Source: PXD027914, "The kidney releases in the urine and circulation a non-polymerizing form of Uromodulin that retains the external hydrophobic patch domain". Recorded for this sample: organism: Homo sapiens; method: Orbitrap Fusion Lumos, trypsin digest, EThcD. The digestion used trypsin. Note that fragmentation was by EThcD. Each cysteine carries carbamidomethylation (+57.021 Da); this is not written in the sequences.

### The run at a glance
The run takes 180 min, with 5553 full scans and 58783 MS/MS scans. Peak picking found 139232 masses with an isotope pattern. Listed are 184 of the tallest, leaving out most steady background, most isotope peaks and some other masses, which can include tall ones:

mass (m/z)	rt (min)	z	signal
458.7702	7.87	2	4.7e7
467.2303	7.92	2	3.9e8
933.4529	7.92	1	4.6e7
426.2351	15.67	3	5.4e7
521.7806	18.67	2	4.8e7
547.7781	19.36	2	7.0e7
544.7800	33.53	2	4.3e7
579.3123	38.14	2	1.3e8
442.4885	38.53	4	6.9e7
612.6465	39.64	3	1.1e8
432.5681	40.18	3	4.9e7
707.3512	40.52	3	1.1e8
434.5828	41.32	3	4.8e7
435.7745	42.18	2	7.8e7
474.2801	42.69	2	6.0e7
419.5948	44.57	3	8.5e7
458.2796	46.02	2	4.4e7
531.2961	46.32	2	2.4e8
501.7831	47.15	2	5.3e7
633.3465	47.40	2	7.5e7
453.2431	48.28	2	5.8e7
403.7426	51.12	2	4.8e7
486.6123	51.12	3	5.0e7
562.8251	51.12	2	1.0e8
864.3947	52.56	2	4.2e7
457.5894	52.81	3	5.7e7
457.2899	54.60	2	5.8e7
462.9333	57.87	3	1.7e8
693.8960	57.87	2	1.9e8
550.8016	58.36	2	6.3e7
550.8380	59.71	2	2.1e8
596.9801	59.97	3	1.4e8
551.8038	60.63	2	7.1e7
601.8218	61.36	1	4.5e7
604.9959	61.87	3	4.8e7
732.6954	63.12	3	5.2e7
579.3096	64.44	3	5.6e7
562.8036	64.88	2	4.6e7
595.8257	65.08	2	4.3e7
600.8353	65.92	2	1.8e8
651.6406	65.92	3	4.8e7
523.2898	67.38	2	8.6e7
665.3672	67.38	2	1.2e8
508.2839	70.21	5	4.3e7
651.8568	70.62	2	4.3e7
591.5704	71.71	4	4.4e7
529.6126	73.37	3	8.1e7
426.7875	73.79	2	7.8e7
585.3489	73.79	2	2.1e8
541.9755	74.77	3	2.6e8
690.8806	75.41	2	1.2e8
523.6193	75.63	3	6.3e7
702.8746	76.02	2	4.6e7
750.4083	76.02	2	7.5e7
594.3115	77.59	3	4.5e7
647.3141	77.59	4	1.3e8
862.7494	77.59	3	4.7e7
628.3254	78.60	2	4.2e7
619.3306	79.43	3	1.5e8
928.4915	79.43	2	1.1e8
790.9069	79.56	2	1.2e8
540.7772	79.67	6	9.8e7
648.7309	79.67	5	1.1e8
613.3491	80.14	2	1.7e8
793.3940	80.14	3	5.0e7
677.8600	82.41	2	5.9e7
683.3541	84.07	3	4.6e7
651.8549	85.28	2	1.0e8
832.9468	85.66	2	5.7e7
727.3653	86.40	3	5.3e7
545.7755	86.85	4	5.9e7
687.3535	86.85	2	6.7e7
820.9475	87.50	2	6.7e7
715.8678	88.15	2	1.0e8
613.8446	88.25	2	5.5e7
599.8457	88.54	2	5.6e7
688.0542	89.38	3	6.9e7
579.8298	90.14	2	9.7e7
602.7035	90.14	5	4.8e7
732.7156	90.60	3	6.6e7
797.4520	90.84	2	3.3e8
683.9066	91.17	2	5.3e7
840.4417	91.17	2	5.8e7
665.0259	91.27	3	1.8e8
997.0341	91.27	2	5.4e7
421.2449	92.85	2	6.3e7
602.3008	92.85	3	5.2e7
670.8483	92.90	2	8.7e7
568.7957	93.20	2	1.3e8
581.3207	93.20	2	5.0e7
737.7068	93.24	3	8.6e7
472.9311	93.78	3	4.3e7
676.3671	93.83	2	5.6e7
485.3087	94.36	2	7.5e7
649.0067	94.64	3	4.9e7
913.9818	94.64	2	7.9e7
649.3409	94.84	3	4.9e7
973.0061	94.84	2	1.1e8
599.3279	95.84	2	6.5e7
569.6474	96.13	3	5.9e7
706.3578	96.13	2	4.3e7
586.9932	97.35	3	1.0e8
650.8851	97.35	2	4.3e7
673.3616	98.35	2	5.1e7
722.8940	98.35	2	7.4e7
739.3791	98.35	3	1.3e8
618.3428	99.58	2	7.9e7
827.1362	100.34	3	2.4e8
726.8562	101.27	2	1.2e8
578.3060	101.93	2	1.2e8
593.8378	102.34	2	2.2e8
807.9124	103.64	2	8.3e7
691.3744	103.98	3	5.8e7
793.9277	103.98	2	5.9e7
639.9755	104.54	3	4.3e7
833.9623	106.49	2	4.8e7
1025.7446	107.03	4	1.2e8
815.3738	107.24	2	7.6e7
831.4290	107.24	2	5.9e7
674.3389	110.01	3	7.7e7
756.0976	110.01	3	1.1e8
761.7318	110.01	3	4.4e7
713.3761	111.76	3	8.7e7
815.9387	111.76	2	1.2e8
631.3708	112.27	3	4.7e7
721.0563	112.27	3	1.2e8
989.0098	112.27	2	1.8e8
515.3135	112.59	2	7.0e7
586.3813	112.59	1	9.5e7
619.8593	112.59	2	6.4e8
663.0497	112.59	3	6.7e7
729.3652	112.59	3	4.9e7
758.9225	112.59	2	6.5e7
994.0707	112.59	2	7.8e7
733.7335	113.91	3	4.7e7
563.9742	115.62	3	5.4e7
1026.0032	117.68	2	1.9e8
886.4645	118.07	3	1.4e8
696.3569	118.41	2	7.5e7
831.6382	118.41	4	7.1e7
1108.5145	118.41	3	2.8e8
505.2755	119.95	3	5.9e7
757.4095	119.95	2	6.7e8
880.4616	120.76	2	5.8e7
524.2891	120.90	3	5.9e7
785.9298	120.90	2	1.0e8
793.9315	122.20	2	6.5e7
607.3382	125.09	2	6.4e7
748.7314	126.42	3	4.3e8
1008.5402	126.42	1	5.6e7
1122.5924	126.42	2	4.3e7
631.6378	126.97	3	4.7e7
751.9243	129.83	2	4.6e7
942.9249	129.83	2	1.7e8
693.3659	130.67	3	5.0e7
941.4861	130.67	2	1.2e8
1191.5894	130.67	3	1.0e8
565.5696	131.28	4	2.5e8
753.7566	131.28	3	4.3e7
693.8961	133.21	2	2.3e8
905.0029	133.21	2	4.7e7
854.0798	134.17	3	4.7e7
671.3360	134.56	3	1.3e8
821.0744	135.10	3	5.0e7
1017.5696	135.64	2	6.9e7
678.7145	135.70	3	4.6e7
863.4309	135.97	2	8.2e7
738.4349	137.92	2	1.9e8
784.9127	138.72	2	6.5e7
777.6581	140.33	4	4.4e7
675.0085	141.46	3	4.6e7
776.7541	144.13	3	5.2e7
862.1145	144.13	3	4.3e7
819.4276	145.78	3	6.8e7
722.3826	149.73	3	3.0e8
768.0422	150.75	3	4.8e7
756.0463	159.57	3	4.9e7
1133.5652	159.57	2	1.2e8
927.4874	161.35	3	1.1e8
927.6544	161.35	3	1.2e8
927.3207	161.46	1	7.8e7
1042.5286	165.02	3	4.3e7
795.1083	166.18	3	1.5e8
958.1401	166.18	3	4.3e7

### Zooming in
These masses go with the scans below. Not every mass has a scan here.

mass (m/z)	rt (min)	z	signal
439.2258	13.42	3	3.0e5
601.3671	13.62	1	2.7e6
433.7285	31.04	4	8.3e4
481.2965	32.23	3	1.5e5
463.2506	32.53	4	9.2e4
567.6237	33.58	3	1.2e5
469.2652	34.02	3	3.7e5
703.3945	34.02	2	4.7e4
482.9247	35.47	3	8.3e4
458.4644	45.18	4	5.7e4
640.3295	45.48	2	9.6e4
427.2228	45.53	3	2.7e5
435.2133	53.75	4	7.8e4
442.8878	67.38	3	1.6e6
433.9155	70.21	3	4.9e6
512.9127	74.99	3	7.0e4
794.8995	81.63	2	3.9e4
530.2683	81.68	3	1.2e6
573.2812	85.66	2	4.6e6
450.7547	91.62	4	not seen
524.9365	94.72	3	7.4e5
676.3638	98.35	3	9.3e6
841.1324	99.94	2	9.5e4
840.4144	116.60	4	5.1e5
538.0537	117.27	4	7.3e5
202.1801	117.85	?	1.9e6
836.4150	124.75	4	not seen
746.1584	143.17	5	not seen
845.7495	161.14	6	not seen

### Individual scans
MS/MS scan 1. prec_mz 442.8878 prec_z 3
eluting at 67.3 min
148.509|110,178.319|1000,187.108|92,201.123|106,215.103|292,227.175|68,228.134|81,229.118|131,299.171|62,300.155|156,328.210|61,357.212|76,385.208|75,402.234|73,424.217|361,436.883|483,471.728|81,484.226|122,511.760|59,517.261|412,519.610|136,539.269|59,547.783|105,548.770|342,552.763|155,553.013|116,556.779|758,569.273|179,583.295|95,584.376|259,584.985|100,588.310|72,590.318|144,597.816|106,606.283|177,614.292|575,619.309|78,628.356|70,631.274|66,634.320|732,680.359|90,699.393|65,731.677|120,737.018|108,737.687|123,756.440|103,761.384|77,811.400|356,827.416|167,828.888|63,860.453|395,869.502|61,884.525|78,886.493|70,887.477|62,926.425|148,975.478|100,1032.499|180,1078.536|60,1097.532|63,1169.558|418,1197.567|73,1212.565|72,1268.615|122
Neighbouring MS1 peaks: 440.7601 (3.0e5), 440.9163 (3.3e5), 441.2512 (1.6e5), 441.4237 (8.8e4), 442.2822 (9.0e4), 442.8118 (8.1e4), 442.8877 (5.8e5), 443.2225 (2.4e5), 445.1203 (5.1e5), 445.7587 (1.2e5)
Matched peaks: 484.226 -> y4 | 583.295 -> y5 | 827.416 -> y7 | 471.728 -> y8++ | 556.779 -> y10++ | 614.292 -> y11++ | 680.359 -> z6 | 811.400 -> z7 | 926.425 -> z8 | 548.770 -> z10++ | 606.283 -> z11++ | 215.103 -> b2 | 385.208 -> b4 | 631.274 -> b6 | 402.234 -> c4 | 517.261 -> c5 | 761.384 -> c7 | 860.453 -> c8 | 975.478 -> c9 | 1032.499 -> c10 | 1169.558 -> c11 | 1097.532 -> z10+H | 1212.565 -> z11+H | 187.108 -> a2 | 357.212 -> a4 | 436.883 -> p-H2O+++ | 201.123 -> internal-ID-CO | 229.118 -> internal-ID
Matches:
  VDGIDMIVDGHR | confident

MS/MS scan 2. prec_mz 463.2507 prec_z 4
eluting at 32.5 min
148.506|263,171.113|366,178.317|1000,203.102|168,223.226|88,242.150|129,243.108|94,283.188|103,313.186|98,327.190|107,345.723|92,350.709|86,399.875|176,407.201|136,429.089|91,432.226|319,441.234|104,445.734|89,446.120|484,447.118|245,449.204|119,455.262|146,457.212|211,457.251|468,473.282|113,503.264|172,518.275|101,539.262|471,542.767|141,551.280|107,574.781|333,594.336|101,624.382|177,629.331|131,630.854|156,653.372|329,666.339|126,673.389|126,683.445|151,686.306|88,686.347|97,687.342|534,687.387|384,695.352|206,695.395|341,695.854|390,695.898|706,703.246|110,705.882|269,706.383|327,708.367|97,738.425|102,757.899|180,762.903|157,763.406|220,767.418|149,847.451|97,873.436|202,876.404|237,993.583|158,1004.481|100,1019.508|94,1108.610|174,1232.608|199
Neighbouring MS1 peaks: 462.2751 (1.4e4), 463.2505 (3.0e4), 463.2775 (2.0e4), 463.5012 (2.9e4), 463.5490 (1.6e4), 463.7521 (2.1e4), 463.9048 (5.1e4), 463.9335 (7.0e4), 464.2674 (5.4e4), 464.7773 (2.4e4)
Matched peaks: 457.251 -> y4 | 653.372 -> y6 | 327.190 -> z3 | 441.234 -> z4 | 629.331 -> z11++ | 757.899 -> z14++ | 542.767 -> b9++ | 399.875 -> b10+++ | 432.226 -> b11+++ | 503.264 -> b13+++ | 594.336 -> c5 | 551.280 -> c9++ | 705.882 -> c12++ | 762.903 -> c13++ | 706.383 -> c12++ isotope | 763.406 -> c13++ isotope
Matches:
  YRVGTNHQQLPVNAPR | confident

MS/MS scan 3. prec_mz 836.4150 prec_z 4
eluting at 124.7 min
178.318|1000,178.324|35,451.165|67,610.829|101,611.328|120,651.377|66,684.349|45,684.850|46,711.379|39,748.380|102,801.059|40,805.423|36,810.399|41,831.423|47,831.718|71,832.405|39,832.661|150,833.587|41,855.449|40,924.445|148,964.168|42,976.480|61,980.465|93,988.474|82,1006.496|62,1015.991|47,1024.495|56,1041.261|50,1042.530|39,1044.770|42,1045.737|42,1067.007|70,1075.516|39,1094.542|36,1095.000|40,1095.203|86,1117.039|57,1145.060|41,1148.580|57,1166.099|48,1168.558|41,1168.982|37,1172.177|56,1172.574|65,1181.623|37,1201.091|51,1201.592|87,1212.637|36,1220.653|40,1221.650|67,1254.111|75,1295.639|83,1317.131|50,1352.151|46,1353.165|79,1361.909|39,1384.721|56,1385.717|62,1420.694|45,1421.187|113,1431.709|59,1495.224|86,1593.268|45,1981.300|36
Matched peaks: 924.445 -> y16++ | 988.474 -> y17++ | 1201.091 -> y22++ | 801.059 -> y22+++ | 1148.580 -> z9 | 810.399 -> z14++ | 980.465 -> z17++ | 1015.991 -> z18++ | 1317.131 -> z24++ | 1495.224 -> z27++ | 684.349 -> b13++ | 748.380 -> b14++ | 711.379 -> c6 | 1212.637 -> c11 | 1384.721 -> c13 | 805.423 -> c15++ | 1352.151 -> c25++ | 1420.694 -> c26++ | 1593.268 -> c29++ | 1024.495 -> b20-NH3++ | 684.850 -> b13++ isotope | 1201.592 -> y22++ isotope | 1385.717 -> c13 isotope | 1421.187 -> c26++ isotope
Matches:
  SLHELNTFPGVTAQPDNATANFVFNHTMLR | fairly confident

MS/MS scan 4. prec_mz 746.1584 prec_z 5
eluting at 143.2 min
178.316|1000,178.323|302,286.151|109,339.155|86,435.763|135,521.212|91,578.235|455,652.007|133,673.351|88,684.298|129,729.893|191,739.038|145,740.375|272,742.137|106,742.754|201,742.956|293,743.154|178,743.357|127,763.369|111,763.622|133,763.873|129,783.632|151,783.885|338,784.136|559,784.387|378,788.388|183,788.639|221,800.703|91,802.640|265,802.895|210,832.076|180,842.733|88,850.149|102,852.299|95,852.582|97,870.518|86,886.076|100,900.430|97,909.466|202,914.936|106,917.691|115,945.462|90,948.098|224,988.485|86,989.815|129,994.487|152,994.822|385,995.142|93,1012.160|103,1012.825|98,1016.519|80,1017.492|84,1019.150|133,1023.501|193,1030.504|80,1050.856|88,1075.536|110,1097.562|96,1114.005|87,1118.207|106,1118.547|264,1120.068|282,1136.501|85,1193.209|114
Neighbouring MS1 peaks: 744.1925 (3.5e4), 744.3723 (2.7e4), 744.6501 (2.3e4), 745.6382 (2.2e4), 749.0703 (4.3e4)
Matched peaks: 521.212 -> y4 | 578.235 -> y5 | 339.155 -> y6++ | 842.733 -> z21+++ | 1019.150 -> z26+++ | 988.485 -> b25+++ | 1017.492 -> b26+++ | 673.351 -> c6 | 1016.519 -> c9 | 729.893 -> c13++ | 909.466 -> c16++ | 739.038 -> c19+++ | 1118.207 -> c29+++ | 742.754 -> p-NH3^5 | 742.956 -> p-NH3^5 isotope | 743.154 -> p-NH3^5 2nd isotope | 743.357 -> p-NH3^5 3rd isotope | 1118.547 -> c29+++ isotope
Matches:
  DAQLLDTLEGEKKDPFM[Oxidation]LHYNFPPFSVGECGR | fairly confident

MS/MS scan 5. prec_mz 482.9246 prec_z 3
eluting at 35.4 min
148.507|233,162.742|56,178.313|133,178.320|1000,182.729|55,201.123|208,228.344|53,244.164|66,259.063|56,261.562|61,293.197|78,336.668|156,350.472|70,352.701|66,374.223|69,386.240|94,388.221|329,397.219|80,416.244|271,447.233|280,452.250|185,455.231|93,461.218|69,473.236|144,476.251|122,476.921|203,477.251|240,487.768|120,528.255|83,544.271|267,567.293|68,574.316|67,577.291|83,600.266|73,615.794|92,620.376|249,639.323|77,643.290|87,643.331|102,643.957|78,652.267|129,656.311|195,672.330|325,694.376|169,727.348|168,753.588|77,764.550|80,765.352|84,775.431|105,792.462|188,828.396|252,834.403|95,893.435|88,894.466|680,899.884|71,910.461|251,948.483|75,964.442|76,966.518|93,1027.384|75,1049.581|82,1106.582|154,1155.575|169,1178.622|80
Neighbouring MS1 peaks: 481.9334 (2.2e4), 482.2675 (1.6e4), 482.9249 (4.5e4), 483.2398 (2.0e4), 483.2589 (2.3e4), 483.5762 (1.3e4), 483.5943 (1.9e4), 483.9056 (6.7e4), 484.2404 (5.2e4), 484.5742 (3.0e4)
Matched peaks: 244.164 -> y2 | 473.236 -> y4 | 544.271 -> y5 | 672.330 -> y6 | 336.668 -> y6++ | 528.255 -> z5 | 656.311 -> z6 | 727.348 -> z7 | 828.396 -> z8 | 1155.575 -> z11 | 352.701 -> b6++ | 775.431 -> b7 | 388.221 -> b7++ | 452.250 -> b8++ | 487.768 -> b9++ | 293.197 -> c2 | 620.376 -> c5 | 792.462 -> c7 | 1106.582 -> c10 | 577.291 -> y11-H2O++ | 476.921 -> p-H2O+++ | 477.251 -> p-NH3+++
Matches:
  FKVIDTAQADNPK | confident

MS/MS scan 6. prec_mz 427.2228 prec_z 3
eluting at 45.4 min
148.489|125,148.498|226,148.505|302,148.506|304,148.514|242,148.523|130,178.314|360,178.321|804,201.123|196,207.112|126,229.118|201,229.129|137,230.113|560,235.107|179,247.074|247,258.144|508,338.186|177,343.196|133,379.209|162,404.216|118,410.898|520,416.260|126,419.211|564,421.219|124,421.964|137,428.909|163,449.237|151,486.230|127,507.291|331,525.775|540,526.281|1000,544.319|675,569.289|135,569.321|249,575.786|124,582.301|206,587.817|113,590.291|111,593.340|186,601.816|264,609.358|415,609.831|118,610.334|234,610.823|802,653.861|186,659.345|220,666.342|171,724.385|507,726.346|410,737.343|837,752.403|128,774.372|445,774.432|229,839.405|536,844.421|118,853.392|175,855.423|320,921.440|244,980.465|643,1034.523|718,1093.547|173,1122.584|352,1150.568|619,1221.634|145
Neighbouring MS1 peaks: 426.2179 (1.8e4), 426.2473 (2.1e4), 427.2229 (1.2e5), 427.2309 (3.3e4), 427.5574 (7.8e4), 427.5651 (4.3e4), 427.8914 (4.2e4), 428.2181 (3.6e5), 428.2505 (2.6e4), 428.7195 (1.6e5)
Matched peaks: 338.186 -> y6++ | 525.775 -> y9++ | 544.319 -> z5 | 659.345 -> z6 | 774.372 -> z7 | 921.440 -> z8 | 1034.523 -> z9 | 230.113 -> b2 | 343.196 -> b3 | 507.291 -> c4 | 737.343 -> c6 | 980.465 -> c8 | 1093.547 -> c9 | 1150.568 -> c10 | 575.786 -> c10++ | 421.219 -> p-H2O+++
Matches:
  TQLFDDKDLGK | confident

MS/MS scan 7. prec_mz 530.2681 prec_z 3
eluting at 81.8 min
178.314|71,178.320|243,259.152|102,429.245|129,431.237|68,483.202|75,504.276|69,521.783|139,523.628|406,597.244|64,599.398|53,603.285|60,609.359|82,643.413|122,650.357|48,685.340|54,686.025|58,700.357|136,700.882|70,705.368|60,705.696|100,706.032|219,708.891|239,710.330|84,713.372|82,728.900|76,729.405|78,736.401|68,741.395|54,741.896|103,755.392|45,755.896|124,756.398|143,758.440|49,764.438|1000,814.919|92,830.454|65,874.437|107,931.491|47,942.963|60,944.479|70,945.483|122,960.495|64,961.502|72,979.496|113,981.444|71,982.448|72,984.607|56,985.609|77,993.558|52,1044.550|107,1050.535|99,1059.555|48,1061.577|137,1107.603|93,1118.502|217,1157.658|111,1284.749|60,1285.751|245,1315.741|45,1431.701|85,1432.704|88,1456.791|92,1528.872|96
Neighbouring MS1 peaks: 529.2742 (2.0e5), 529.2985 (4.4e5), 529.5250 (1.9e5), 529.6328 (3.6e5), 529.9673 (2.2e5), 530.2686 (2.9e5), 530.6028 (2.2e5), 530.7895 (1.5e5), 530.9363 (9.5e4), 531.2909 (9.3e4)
Matched peaks: 609.359 -> z5 | 993.558 -> z9 | 1107.603 -> z10 | 713.372 -> z13++ | 483.202 -> c4 | 597.244 -> c5 | 710.330 -> c6 | 981.444 -> c9 | 1118.502 -> c10 | 1431.701 -> c13 | 982.448 -> c9 isotope | 1432.704 -> c13 isotope
Matches:
  M[Oxidation]GFNNLGVDHLLSR | fairly confident

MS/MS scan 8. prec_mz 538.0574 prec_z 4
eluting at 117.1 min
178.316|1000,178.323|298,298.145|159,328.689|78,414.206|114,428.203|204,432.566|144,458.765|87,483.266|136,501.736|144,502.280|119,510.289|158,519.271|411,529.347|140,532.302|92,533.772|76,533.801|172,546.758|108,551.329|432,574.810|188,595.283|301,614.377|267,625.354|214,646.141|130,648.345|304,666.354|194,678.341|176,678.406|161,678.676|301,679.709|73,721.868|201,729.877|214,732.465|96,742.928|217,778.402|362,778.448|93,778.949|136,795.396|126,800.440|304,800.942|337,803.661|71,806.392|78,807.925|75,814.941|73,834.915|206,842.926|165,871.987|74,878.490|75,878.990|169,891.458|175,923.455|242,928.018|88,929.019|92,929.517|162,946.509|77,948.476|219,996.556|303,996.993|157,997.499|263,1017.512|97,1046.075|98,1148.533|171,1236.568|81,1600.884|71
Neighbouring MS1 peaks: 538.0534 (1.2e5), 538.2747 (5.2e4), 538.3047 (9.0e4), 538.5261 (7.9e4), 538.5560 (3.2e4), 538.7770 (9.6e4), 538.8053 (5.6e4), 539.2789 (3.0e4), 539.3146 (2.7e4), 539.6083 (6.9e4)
Matched peaks: 529.347 -> y9++ | 732.465 -> z6 | 614.377 -> z10++ | 678.406 -> z11++ | 742.928 -> z12++ | 800.440 -> z13++ | 878.490 -> z14++ | 929.019 -> z15++ | 546.758 -> b8++ | 595.283 -> b9++ | 551.329 -> c4 | 666.354 -> c5 | 795.396 -> c6 | 923.455 -> c7 | 814.941 -> c13++ | 928.018 -> c15++ | 996.556 -> c16++ | 1600.884 -> z13+H | 533.801 -> p-NH3++++ | 800.942 -> z13++ isotope | 929.517 -> z15++ isotope
Matches:
  IYTRDEQWPLVIPLLHR | leaning
  LYTRDEQWPLVIPLLHR | doubtful

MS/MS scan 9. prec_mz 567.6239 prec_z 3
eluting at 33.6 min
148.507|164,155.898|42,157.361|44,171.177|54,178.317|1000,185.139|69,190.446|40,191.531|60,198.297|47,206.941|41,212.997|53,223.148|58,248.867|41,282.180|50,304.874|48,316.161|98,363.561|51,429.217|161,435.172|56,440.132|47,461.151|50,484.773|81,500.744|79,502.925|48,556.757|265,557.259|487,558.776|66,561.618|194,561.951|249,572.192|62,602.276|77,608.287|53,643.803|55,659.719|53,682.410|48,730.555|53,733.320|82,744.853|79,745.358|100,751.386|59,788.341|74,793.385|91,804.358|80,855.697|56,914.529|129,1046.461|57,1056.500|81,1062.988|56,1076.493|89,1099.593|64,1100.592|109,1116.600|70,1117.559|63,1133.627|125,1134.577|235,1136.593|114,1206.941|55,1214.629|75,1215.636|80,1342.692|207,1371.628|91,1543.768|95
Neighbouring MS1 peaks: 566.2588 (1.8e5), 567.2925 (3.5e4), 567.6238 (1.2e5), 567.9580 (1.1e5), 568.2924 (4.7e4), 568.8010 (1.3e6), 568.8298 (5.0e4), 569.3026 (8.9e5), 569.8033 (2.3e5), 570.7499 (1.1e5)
Matched peaks: 733.320 -> y6 | 804.358 -> y7 | 500.744 -> y9++ | 608.287 -> y12++ | 643.803 -> y13++ | 744.853 -> y15++ | 602.276 -> z5 | 788.341 -> z7 | 556.757 -> z11++ | 1371.628 -> z14 | 793.385 -> z16++ | 914.529 -> c10 | 1100.592 -> c12 | 1214.629 -> c13 | 1342.692 -> c14 | 1543.768 -> c16 | 1056.500 -> z10+H | 561.618 -> p-H2O+++ | 561.951 -> p-NH3+++ | 745.358 -> y15++ isotope | 1215.636 -> c13 isotope
Matches:
  VLTTASGAPVADNQNSR | confident

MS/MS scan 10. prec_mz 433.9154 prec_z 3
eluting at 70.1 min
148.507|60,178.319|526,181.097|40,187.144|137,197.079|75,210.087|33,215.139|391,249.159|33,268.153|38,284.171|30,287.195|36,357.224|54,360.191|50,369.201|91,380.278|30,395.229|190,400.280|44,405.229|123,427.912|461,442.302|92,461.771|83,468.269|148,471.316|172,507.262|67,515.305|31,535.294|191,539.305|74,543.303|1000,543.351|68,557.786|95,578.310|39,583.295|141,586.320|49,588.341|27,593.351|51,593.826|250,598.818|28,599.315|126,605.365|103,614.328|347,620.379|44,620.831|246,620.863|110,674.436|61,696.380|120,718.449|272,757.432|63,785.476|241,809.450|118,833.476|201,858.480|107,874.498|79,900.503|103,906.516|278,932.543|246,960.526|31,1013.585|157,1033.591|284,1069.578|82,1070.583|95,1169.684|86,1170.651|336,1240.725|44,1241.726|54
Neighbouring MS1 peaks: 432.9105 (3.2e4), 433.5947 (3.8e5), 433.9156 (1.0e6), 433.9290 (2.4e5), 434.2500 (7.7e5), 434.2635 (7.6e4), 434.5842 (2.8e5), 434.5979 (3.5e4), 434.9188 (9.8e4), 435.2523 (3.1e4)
Matched peaks: 284.171 -> y2 | 599.315 -> y5 | 809.450 -> y7 | 405.229 -> y7++ | 461.771 -> y8++ | 543.303 -> y9++ | 593.826 -> y10++ | 268.153 -> z2 | 369.201 -> z3 | 468.269 -> z4 | 583.295 -> z5 | 696.380 -> z6 | 906.516 -> z8 | 1069.578 -> z9 | 535.294 -> z9++ | 215.139 -> b2 | 588.341 -> b5 | 395.229 -> c3 | 605.365 -> c5 | 718.449 -> c6 | 833.476 -> c7 | 932.543 -> c8 | 1033.591 -> c9 | 1170.651 -> c10 | 1070.583 -> z9+H | 360.191 -> b3-H2O | 187.144 -> a2 | 427.912 -> p-H2O+++
Matches:
  LTYLPLDVTHK | confident

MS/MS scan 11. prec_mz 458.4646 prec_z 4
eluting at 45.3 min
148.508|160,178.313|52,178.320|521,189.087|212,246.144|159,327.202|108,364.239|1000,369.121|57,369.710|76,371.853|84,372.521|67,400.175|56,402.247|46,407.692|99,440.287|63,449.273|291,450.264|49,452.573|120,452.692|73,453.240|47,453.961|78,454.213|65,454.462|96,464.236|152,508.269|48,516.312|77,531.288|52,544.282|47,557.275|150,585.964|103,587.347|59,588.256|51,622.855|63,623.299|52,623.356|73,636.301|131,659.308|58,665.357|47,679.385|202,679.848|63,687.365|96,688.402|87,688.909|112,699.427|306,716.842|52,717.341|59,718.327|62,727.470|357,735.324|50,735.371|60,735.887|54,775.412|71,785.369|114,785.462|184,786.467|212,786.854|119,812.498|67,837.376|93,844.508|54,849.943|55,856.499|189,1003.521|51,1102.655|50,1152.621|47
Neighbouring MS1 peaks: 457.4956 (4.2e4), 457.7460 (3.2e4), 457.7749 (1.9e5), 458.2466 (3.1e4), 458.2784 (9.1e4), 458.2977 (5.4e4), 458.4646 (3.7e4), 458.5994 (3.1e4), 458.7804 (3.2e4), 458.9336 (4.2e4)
Matched peaks: 407.692 -> y7++ | 464.236 -> y8++ | 557.275 -> y9++ | 371.853 -> y9+++ | 716.842 -> z12++ | 785.369 -> z13++ | 452.692 -> b7++ | 400.175 -> c3 | 588.256 -> c5 | 735.324 -> c6 | 718.327 -> c12++ | 786.854 -> c13++ | 837.376 -> c14++ | 453.961 -> p-H2O++++ | 454.213 -> p-H2O++++ isotope | 454.462 -> p-H2O++++ 2nd isotope | 717.341 -> z12++ isotope
Matches:
  MNHSTFWLTANDHTR | confident

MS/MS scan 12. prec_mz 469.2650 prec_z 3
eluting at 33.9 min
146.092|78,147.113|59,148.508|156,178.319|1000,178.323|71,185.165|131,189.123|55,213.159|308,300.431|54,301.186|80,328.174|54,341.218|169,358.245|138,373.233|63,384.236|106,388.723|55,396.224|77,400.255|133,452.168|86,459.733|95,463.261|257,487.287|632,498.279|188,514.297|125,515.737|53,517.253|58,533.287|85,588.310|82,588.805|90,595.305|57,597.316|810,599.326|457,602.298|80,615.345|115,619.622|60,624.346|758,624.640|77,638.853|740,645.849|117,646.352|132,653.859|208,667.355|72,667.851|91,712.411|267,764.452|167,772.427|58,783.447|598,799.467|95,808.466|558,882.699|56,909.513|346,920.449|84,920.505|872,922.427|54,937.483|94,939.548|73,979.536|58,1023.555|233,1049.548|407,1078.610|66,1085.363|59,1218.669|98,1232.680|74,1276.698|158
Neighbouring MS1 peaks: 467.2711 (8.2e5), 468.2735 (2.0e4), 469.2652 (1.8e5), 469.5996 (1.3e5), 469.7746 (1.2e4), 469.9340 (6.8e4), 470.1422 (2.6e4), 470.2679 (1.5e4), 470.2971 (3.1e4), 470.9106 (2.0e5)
Matched peaks: 147.113 -> y1 | 301.186 -> y3 | 400.255 -> y4 | 514.297 -> y5 | 615.345 -> y6 | 799.467 -> y8 | 533.287 -> y10++ | 597.316 -> y11++ | 653.859 -> y12++ | 384.236 -> z4 | 498.279 -> z5 | 599.326 -> z6 | 712.411 -> z7 | 783.447 -> z8 | 920.505 -> z9 | 1049.548 -> z10 | 645.849 -> z12++ | 213.159 -> b2 | 341.218 -> b3 | 396.224 -> b7++ | 358.245 -> c3 | 487.287 -> c4 | 624.346 -> c5 | 808.466 -> c7 | 909.513 -> c8 | 1023.555 -> c9 | 1276.698 -> c12 | 638.853 -> c12++ | 588.310 -> y11-H2O++ | 588.805 -> y11-NH3++ | 189.123 -> z2+H | 1218.669 -> c11-H | 185.165 -> a2 | 463.261 -> p-H2O+++ | 646.352 -> z12++ isotope
Matches:
  VLQEHALTNVPGK | confident

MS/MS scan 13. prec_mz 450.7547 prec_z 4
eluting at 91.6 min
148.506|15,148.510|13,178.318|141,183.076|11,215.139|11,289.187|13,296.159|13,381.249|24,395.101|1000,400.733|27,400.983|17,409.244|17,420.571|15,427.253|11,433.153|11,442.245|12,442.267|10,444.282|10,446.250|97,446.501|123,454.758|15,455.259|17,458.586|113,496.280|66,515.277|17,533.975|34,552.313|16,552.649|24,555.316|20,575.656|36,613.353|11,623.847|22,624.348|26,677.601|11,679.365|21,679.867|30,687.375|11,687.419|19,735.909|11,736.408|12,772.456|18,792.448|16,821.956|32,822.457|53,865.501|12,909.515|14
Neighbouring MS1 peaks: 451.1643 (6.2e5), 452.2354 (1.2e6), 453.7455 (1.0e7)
Matched peaks: 454.758 -> y7++ | 420.571 -> y10+++ | 687.375 -> y11++ | 458.586 -> y11+++ | 496.280 -> y12+++ | 533.975 -> y13+++ | 400.733 -> y13++++ | 555.316 -> z4 | 515.277 -> z8++ | 679.365 -> z11++ | 735.909 -> z12++ | 792.448 -> z13++ | 552.313 -> z14+++ | 427.253 -> b4 | 444.282 -> c4 | 772.456 -> c7 | 909.515 -> c8 | 455.259 -> c8++ | 623.847 -> c11++ | 821.956 -> c14++ | 183.076 -> b2-H2O | 296.159 -> b3-H2O | 409.244 -> b4-H2O | 446.250 -> p-H2O++++ | 446.501 -> p-NH3++++ | 442.267 -> internal-LINT | 400.983 -> y13++++ isotope | 552.649 -> z14+++ isotope | 624.348 -> c11++ isotope | 679.867 -> z11++ isotope | 736.408 -> z12++ isotope | 822.457 -> c14++ isotope
Matches:
  EALINTIHTVHIPWR | confident

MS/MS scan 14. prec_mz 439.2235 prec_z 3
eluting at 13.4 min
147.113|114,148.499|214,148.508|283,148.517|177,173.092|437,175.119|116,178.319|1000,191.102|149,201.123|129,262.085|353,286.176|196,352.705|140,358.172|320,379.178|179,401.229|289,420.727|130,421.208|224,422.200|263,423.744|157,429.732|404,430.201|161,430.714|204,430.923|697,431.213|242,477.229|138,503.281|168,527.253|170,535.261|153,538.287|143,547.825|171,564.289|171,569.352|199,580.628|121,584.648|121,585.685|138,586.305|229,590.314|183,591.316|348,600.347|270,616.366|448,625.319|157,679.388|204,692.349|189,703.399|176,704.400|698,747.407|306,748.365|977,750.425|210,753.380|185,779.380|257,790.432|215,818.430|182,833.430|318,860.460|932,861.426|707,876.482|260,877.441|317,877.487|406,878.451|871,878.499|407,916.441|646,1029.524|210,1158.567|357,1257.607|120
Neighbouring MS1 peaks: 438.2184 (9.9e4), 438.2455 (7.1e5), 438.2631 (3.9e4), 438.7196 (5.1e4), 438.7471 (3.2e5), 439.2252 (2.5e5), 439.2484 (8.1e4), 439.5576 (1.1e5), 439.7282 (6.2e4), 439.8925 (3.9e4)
Matched peaks: 175.119 -> y1 | 535.261 -> y8++ | 564.289 -> z4 | 692.349 -> z5 | 779.380 -> z6 | 527.253 -> z8++ | 401.229 -> c3 | 538.287 -> c4 | 625.319 -> c5 | 753.380 -> c6 | 916.441 -> c7 | 1029.524 -> c8 | 1158.567 -> c9
Matches:
  VFHHSQYLER | confident
Probably mixed in: TAILSNEK [z=2] - 147.113 -> y1 | 173.092 -> b2 | 286.176 -> b3 | 477.229 -> y4 | 590.314 -> y5 | 703.399 -> y6

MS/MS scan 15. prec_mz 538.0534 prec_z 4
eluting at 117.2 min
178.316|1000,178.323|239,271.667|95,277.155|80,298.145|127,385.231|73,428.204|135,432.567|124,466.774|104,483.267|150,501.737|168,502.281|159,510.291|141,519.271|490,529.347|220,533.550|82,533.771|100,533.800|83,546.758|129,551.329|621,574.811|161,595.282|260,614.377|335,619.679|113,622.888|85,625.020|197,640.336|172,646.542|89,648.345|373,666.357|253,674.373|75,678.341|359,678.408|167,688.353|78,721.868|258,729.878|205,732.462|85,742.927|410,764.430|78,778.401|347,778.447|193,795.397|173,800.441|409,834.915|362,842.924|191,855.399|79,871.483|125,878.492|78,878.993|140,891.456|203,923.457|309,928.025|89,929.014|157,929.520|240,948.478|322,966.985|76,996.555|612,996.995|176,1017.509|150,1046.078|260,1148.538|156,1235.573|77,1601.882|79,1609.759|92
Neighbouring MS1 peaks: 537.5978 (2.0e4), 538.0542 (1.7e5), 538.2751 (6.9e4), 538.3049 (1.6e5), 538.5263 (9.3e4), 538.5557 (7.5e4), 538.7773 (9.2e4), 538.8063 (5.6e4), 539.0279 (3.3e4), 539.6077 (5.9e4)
Matched peaks: 529.347 -> y9++ | 625.020 -> y15+++ | 732.462 -> z6 | 614.377 -> z10++ | 678.408 -> z11++ | 742.927 -> z12++ | 800.441 -> z13++ | 878.492 -> z14++ | 929.014 -> z15++ | 619.679 -> z15+++ | 277.155 -> b2 | 546.758 -> b8++ | 595.282 -> b9++ | 551.329 -> c4 | 666.357 -> c5 | 795.397 -> c6 | 923.457 -> c7 | 871.483 -> c14++ | 928.025 -> c15++ | 996.555 -> c16++ | 533.550 -> p-H2O++++ | 533.800 -> p-NH3++++ | 878.993 -> z14++ isotope | 929.520 -> z15++ isotope
Matches:
  IYTRDEQWPLVIPLLHR | leaning
  LYTRDEQWPLVIPLLHR | doubtful

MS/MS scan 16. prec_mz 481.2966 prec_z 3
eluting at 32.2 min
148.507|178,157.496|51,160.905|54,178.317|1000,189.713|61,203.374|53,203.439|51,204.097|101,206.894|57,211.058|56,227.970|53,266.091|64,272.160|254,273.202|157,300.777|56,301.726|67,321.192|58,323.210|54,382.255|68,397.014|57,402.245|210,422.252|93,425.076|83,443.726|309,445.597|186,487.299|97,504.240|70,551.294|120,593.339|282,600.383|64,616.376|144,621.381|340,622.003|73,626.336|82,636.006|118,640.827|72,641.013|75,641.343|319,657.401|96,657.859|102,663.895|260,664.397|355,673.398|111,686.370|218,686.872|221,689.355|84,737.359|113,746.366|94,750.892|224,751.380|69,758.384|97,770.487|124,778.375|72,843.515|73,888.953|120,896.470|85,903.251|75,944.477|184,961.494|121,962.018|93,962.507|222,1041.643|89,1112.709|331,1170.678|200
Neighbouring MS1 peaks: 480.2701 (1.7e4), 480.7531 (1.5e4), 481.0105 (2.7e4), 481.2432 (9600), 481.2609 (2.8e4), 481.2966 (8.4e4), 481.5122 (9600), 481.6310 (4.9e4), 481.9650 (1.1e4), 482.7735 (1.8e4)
Matched peaks: nothing assigned
Matches: none found

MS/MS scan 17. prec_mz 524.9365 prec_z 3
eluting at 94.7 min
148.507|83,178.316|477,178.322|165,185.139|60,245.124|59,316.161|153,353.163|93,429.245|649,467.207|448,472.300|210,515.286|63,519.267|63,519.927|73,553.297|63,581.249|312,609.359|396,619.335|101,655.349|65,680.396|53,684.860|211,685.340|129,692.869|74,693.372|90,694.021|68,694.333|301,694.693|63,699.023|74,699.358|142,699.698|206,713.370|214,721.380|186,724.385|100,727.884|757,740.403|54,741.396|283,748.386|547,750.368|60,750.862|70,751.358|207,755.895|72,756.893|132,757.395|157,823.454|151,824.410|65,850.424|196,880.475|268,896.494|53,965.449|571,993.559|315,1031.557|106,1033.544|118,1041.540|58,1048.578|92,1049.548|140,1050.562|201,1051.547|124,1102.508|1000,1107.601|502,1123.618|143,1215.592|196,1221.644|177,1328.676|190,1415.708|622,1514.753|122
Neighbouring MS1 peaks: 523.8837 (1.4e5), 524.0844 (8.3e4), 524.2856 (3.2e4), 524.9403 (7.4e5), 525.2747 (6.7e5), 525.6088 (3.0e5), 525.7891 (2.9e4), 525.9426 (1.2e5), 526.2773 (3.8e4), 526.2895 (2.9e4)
Compared with scan 7, this peptide measures about 15.99 Da lighter. The peaks in common include that scan's z5, z9, z10 and z13++. Moved by the same mass: that scan's c4 to 467.207, c5 to 581.249, c6 to 694.333, c9 to 965.449, c10 to 1102.508.
Matched peaks: 740.403 -> y6 | 896.494 -> y8 | 1123.618 -> y10 | 619.335 -> y11++ | 692.869 -> y12++ | 721.380 -> y13++ | 472.300 -> z4 | 609.359 -> z5 | 724.385 -> z6 | 823.454 -> z7 | 880.475 -> z8 | 993.559 -> z9 | 1107.601 -> z10 | 1221.644 -> z11 | 684.860 -> z12++ | 713.370 -> z13++ | 353.163 -> c3 | 467.207 -> c4 | 581.249 -> c5 | 694.333 -> c6 | 751.358 -> c7 | 850.424 -> c8 | 965.449 -> c9 | 1102.508 -> c10 | 1215.592 -> c11 | 1328.676 -> c12 | 1415.708 -> c13 | 245.124 -> y2-NH3 | 693.372 -> y12++ isotope
Matches:
  MGFNNLGVDHLLSR | confident

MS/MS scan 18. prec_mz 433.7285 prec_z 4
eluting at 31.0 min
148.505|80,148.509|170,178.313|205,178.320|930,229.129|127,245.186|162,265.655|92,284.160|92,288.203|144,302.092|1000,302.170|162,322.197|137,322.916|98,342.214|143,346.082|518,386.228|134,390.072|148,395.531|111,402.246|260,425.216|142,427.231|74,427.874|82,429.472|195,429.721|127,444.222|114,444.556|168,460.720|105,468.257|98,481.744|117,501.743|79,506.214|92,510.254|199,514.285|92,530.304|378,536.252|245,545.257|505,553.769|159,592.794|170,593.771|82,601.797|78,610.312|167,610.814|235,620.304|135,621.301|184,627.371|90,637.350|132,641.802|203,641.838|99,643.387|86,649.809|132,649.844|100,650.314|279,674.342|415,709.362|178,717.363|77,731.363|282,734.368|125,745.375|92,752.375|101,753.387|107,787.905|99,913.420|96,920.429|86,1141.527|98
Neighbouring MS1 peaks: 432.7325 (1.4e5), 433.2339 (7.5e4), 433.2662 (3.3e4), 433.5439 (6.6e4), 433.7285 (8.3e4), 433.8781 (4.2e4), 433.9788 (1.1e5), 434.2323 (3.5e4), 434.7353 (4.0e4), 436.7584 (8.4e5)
Matched peaks: 288.203 -> y2 | 402.246 -> y3 | 530.304 -> y4 | 265.655 -> y4++ | 643.387 -> y5 | 322.197 -> y5++ | 717.363 -> y13++ | 386.228 -> z3 | 514.285 -> z4 | 627.371 -> z5 | 709.362 -> z13++ | 501.743 -> b10++ | 545.257 -> b11++ | 601.797 -> b12++ | 444.222 -> b13+++ | 734.368 -> c7 | 920.429 -> c9 | 460.720 -> c9++ | 510.254 -> c10++ | 553.769 -> c11++ | 610.312 -> c12++ | 674.342 -> c13++ | 731.363 -> c14++ | 787.905 -> c15++ | 536.252 -> b11-H2O++ | 592.794 -> b12-H2O++ | 429.472 -> p-NH3++++ | 429.721 -> p-NH3++++ isotope | 444.556 -> b13+++ isotope | 610.814 -> c12++ isotope
Matches:
  NIAHSHGGEVSLQNLR | confident

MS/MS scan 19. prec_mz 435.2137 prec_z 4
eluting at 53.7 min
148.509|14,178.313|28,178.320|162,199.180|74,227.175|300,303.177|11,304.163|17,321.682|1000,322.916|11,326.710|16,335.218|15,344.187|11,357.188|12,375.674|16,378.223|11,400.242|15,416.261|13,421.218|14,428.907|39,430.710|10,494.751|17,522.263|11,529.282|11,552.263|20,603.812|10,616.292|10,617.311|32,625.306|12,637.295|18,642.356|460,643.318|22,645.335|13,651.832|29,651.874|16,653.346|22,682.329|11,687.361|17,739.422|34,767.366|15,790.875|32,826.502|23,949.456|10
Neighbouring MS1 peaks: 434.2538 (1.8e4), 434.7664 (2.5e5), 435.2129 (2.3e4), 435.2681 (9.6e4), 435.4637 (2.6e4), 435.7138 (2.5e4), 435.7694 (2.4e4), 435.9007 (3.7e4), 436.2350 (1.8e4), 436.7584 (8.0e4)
Matched peaks: 421.218 -> y8++ | 494.751 -> y9++ | 552.263 -> y10++ | 682.329 -> z12++ | 375.674 -> b6++ | 767.366 -> c6 | 637.295 -> c11++ | 790.875 -> c14++ | 430.710 -> p-H2O++++
Matches:
  SDRYIDFANSSLGHR | leaning
  SDRYIDFANSSIGHR | doubtful

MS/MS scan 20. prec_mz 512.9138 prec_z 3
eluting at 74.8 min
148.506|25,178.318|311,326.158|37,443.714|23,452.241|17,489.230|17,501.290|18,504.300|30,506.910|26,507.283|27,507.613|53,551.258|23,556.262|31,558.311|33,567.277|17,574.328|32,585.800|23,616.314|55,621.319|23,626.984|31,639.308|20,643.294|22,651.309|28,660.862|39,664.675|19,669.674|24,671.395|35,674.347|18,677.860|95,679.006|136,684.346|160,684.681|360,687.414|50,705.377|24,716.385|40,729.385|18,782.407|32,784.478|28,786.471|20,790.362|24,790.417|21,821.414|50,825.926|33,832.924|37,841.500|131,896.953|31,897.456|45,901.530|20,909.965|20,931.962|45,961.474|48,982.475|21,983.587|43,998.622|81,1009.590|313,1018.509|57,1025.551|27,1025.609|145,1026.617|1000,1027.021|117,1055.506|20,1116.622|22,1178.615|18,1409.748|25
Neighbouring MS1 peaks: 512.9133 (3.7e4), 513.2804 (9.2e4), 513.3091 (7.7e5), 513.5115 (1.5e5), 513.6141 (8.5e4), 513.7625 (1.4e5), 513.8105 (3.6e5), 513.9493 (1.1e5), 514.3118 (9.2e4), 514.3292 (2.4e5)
Matched peaks: 651.309 -> y5 | 326.158 -> y5++ | 982.475 -> z8 | 443.714 -> b7++ | 556.262 -> c4 | 643.294 -> c5 | 790.362 -> c6 | 506.910 -> p-H2O+++
Matches:
  QSWHSFIPYTDR | fairly confident

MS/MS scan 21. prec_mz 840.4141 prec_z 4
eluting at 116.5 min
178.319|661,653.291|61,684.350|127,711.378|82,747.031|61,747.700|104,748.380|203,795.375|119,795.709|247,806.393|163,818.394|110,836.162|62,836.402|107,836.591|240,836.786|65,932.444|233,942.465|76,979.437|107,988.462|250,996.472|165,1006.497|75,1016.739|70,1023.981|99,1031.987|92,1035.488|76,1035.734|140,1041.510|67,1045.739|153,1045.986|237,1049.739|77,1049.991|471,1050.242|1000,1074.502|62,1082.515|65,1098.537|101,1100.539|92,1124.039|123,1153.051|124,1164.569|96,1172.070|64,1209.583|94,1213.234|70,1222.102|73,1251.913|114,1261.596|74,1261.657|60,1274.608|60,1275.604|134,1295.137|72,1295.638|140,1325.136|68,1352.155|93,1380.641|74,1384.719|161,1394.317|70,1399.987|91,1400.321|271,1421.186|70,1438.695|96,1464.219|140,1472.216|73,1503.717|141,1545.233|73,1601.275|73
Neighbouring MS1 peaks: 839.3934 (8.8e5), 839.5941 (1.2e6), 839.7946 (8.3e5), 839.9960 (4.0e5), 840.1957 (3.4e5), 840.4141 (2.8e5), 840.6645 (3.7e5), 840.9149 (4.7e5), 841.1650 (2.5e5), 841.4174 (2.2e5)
Against scan 3, the neutral mass is about 16.00 Da heavier. Recurring here: scan 3's b13++, b14++, c6, c13 and c25++. Moved by the same mass, divided by the ion's charge: scan 3's c29++ to 1601.275, y16++ to 932.444, y17++ to 996.472, y22+++ to 806.393, z9 to 1164.569.
Matched peaks: 932.444 -> y16++ | 996.472 -> y17++ | 1031.987 -> y18++ | 1082.515 -> y19++ | 806.393 -> y22+++ | 1164.569 -> z9 | 818.394 -> z14++ | 988.462 -> z17++ | 1023.981 -> z18++ | 1074.502 -> z19++ | 1124.039 -> z20++ | 1274.608 -> z23++ | 1325.136 -> z24++ | 1438.695 -> z26++ | 942.465 -> b8 | 684.350 -> b13++ | 748.380 -> b14++ | 711.378 -> c6 | 1384.719 -> c13 | 1041.510 -> c20++ | 1098.537 -> c21++ | 1172.070 -> c22++ | 1295.137 -> c24++ | 1352.155 -> c25++ | 1601.275 -> c29++ | 836.162 -> p-NH3++++ | 1295.638 -> c24++ isotope
Matches:
  SLHELNTFPGVTAQPDNATANFVFNHTM[Oxidation]LR | confident

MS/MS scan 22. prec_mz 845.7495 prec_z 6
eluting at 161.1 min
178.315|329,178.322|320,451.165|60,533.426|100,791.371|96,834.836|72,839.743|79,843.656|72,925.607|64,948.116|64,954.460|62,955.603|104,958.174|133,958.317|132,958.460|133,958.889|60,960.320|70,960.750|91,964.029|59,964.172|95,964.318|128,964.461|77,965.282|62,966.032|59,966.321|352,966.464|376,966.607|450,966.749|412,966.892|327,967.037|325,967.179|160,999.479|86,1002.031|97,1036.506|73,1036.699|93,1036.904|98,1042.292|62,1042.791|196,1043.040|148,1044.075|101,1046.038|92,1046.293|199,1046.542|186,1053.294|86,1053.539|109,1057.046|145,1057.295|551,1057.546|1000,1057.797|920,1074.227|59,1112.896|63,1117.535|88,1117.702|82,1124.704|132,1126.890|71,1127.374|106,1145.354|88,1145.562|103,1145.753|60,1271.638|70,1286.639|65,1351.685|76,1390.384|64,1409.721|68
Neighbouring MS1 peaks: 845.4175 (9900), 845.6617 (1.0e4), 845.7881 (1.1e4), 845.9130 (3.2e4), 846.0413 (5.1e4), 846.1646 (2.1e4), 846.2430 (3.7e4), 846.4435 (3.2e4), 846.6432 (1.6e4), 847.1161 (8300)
Matched peaks: nothing assigned
Matches: not identified

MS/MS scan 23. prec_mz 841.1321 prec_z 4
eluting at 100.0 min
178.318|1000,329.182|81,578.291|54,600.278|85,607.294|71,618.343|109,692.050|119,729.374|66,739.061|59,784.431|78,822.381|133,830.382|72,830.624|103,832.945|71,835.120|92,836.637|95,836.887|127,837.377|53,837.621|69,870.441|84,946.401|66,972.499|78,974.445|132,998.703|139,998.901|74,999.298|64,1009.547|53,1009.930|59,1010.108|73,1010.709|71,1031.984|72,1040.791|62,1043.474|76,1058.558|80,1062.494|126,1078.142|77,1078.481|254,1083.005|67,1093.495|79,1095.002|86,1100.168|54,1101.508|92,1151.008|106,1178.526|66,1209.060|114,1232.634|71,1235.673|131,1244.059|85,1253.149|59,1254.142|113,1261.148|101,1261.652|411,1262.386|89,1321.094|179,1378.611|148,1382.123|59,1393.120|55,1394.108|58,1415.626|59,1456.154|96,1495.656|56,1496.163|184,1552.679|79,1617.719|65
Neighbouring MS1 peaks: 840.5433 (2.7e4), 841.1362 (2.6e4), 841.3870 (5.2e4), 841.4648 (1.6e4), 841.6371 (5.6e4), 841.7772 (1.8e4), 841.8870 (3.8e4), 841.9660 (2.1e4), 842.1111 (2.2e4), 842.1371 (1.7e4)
Matched peaks: nothing assigned
Matches: unknown

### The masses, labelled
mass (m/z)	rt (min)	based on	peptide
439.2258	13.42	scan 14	VFHHSQYLER
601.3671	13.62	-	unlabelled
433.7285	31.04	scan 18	NIAHSHGGEVSLQNLR
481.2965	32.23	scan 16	unlabelled
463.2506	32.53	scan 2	YRVGTNHQQLPVNAPR
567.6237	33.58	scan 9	VLTTASGAPVADNQNSR
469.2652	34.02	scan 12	VLQEHALTNVPGK
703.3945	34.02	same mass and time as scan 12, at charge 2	VLQEHALTNVPGK
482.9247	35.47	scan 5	FKVIDTAQADNPK
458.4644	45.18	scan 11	MNHSTFWLTANDHTR
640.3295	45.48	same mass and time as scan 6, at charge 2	TQLFDDKDLGK
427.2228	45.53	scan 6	TQLFDDKDLGK
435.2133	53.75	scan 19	SDRYIDFANSSLGHR (I or L uncertain)
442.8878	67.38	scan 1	VDGIDMIVDGHR
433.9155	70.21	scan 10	LTYLPLDVTHK
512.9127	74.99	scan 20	QSWHSFIPYTDR
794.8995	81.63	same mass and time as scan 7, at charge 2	M[Oxidation]GFNNLGVDHLLSR
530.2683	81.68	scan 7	M[Oxidation]GFNNLGVDHLLSR
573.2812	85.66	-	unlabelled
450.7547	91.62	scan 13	EALINTIHTVHIPWR
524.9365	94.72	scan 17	MGFNNLGVDHLLSR
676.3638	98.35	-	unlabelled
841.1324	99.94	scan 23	unlabelled
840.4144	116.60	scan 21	SLHELNTFPGVTAQPDNATANFVFNHTM[Oxidation]LR
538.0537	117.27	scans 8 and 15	IYTRDEQWPLVIPLLHR (I or L uncertain)
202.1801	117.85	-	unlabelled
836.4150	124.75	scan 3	SLHELNTFPGVTAQPDNATANFVFNHTMLR
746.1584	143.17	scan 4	DAQLLDTLEGEKKDPFM[Oxidation]LHYNFPPFSVGECGR
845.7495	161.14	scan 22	unlabelled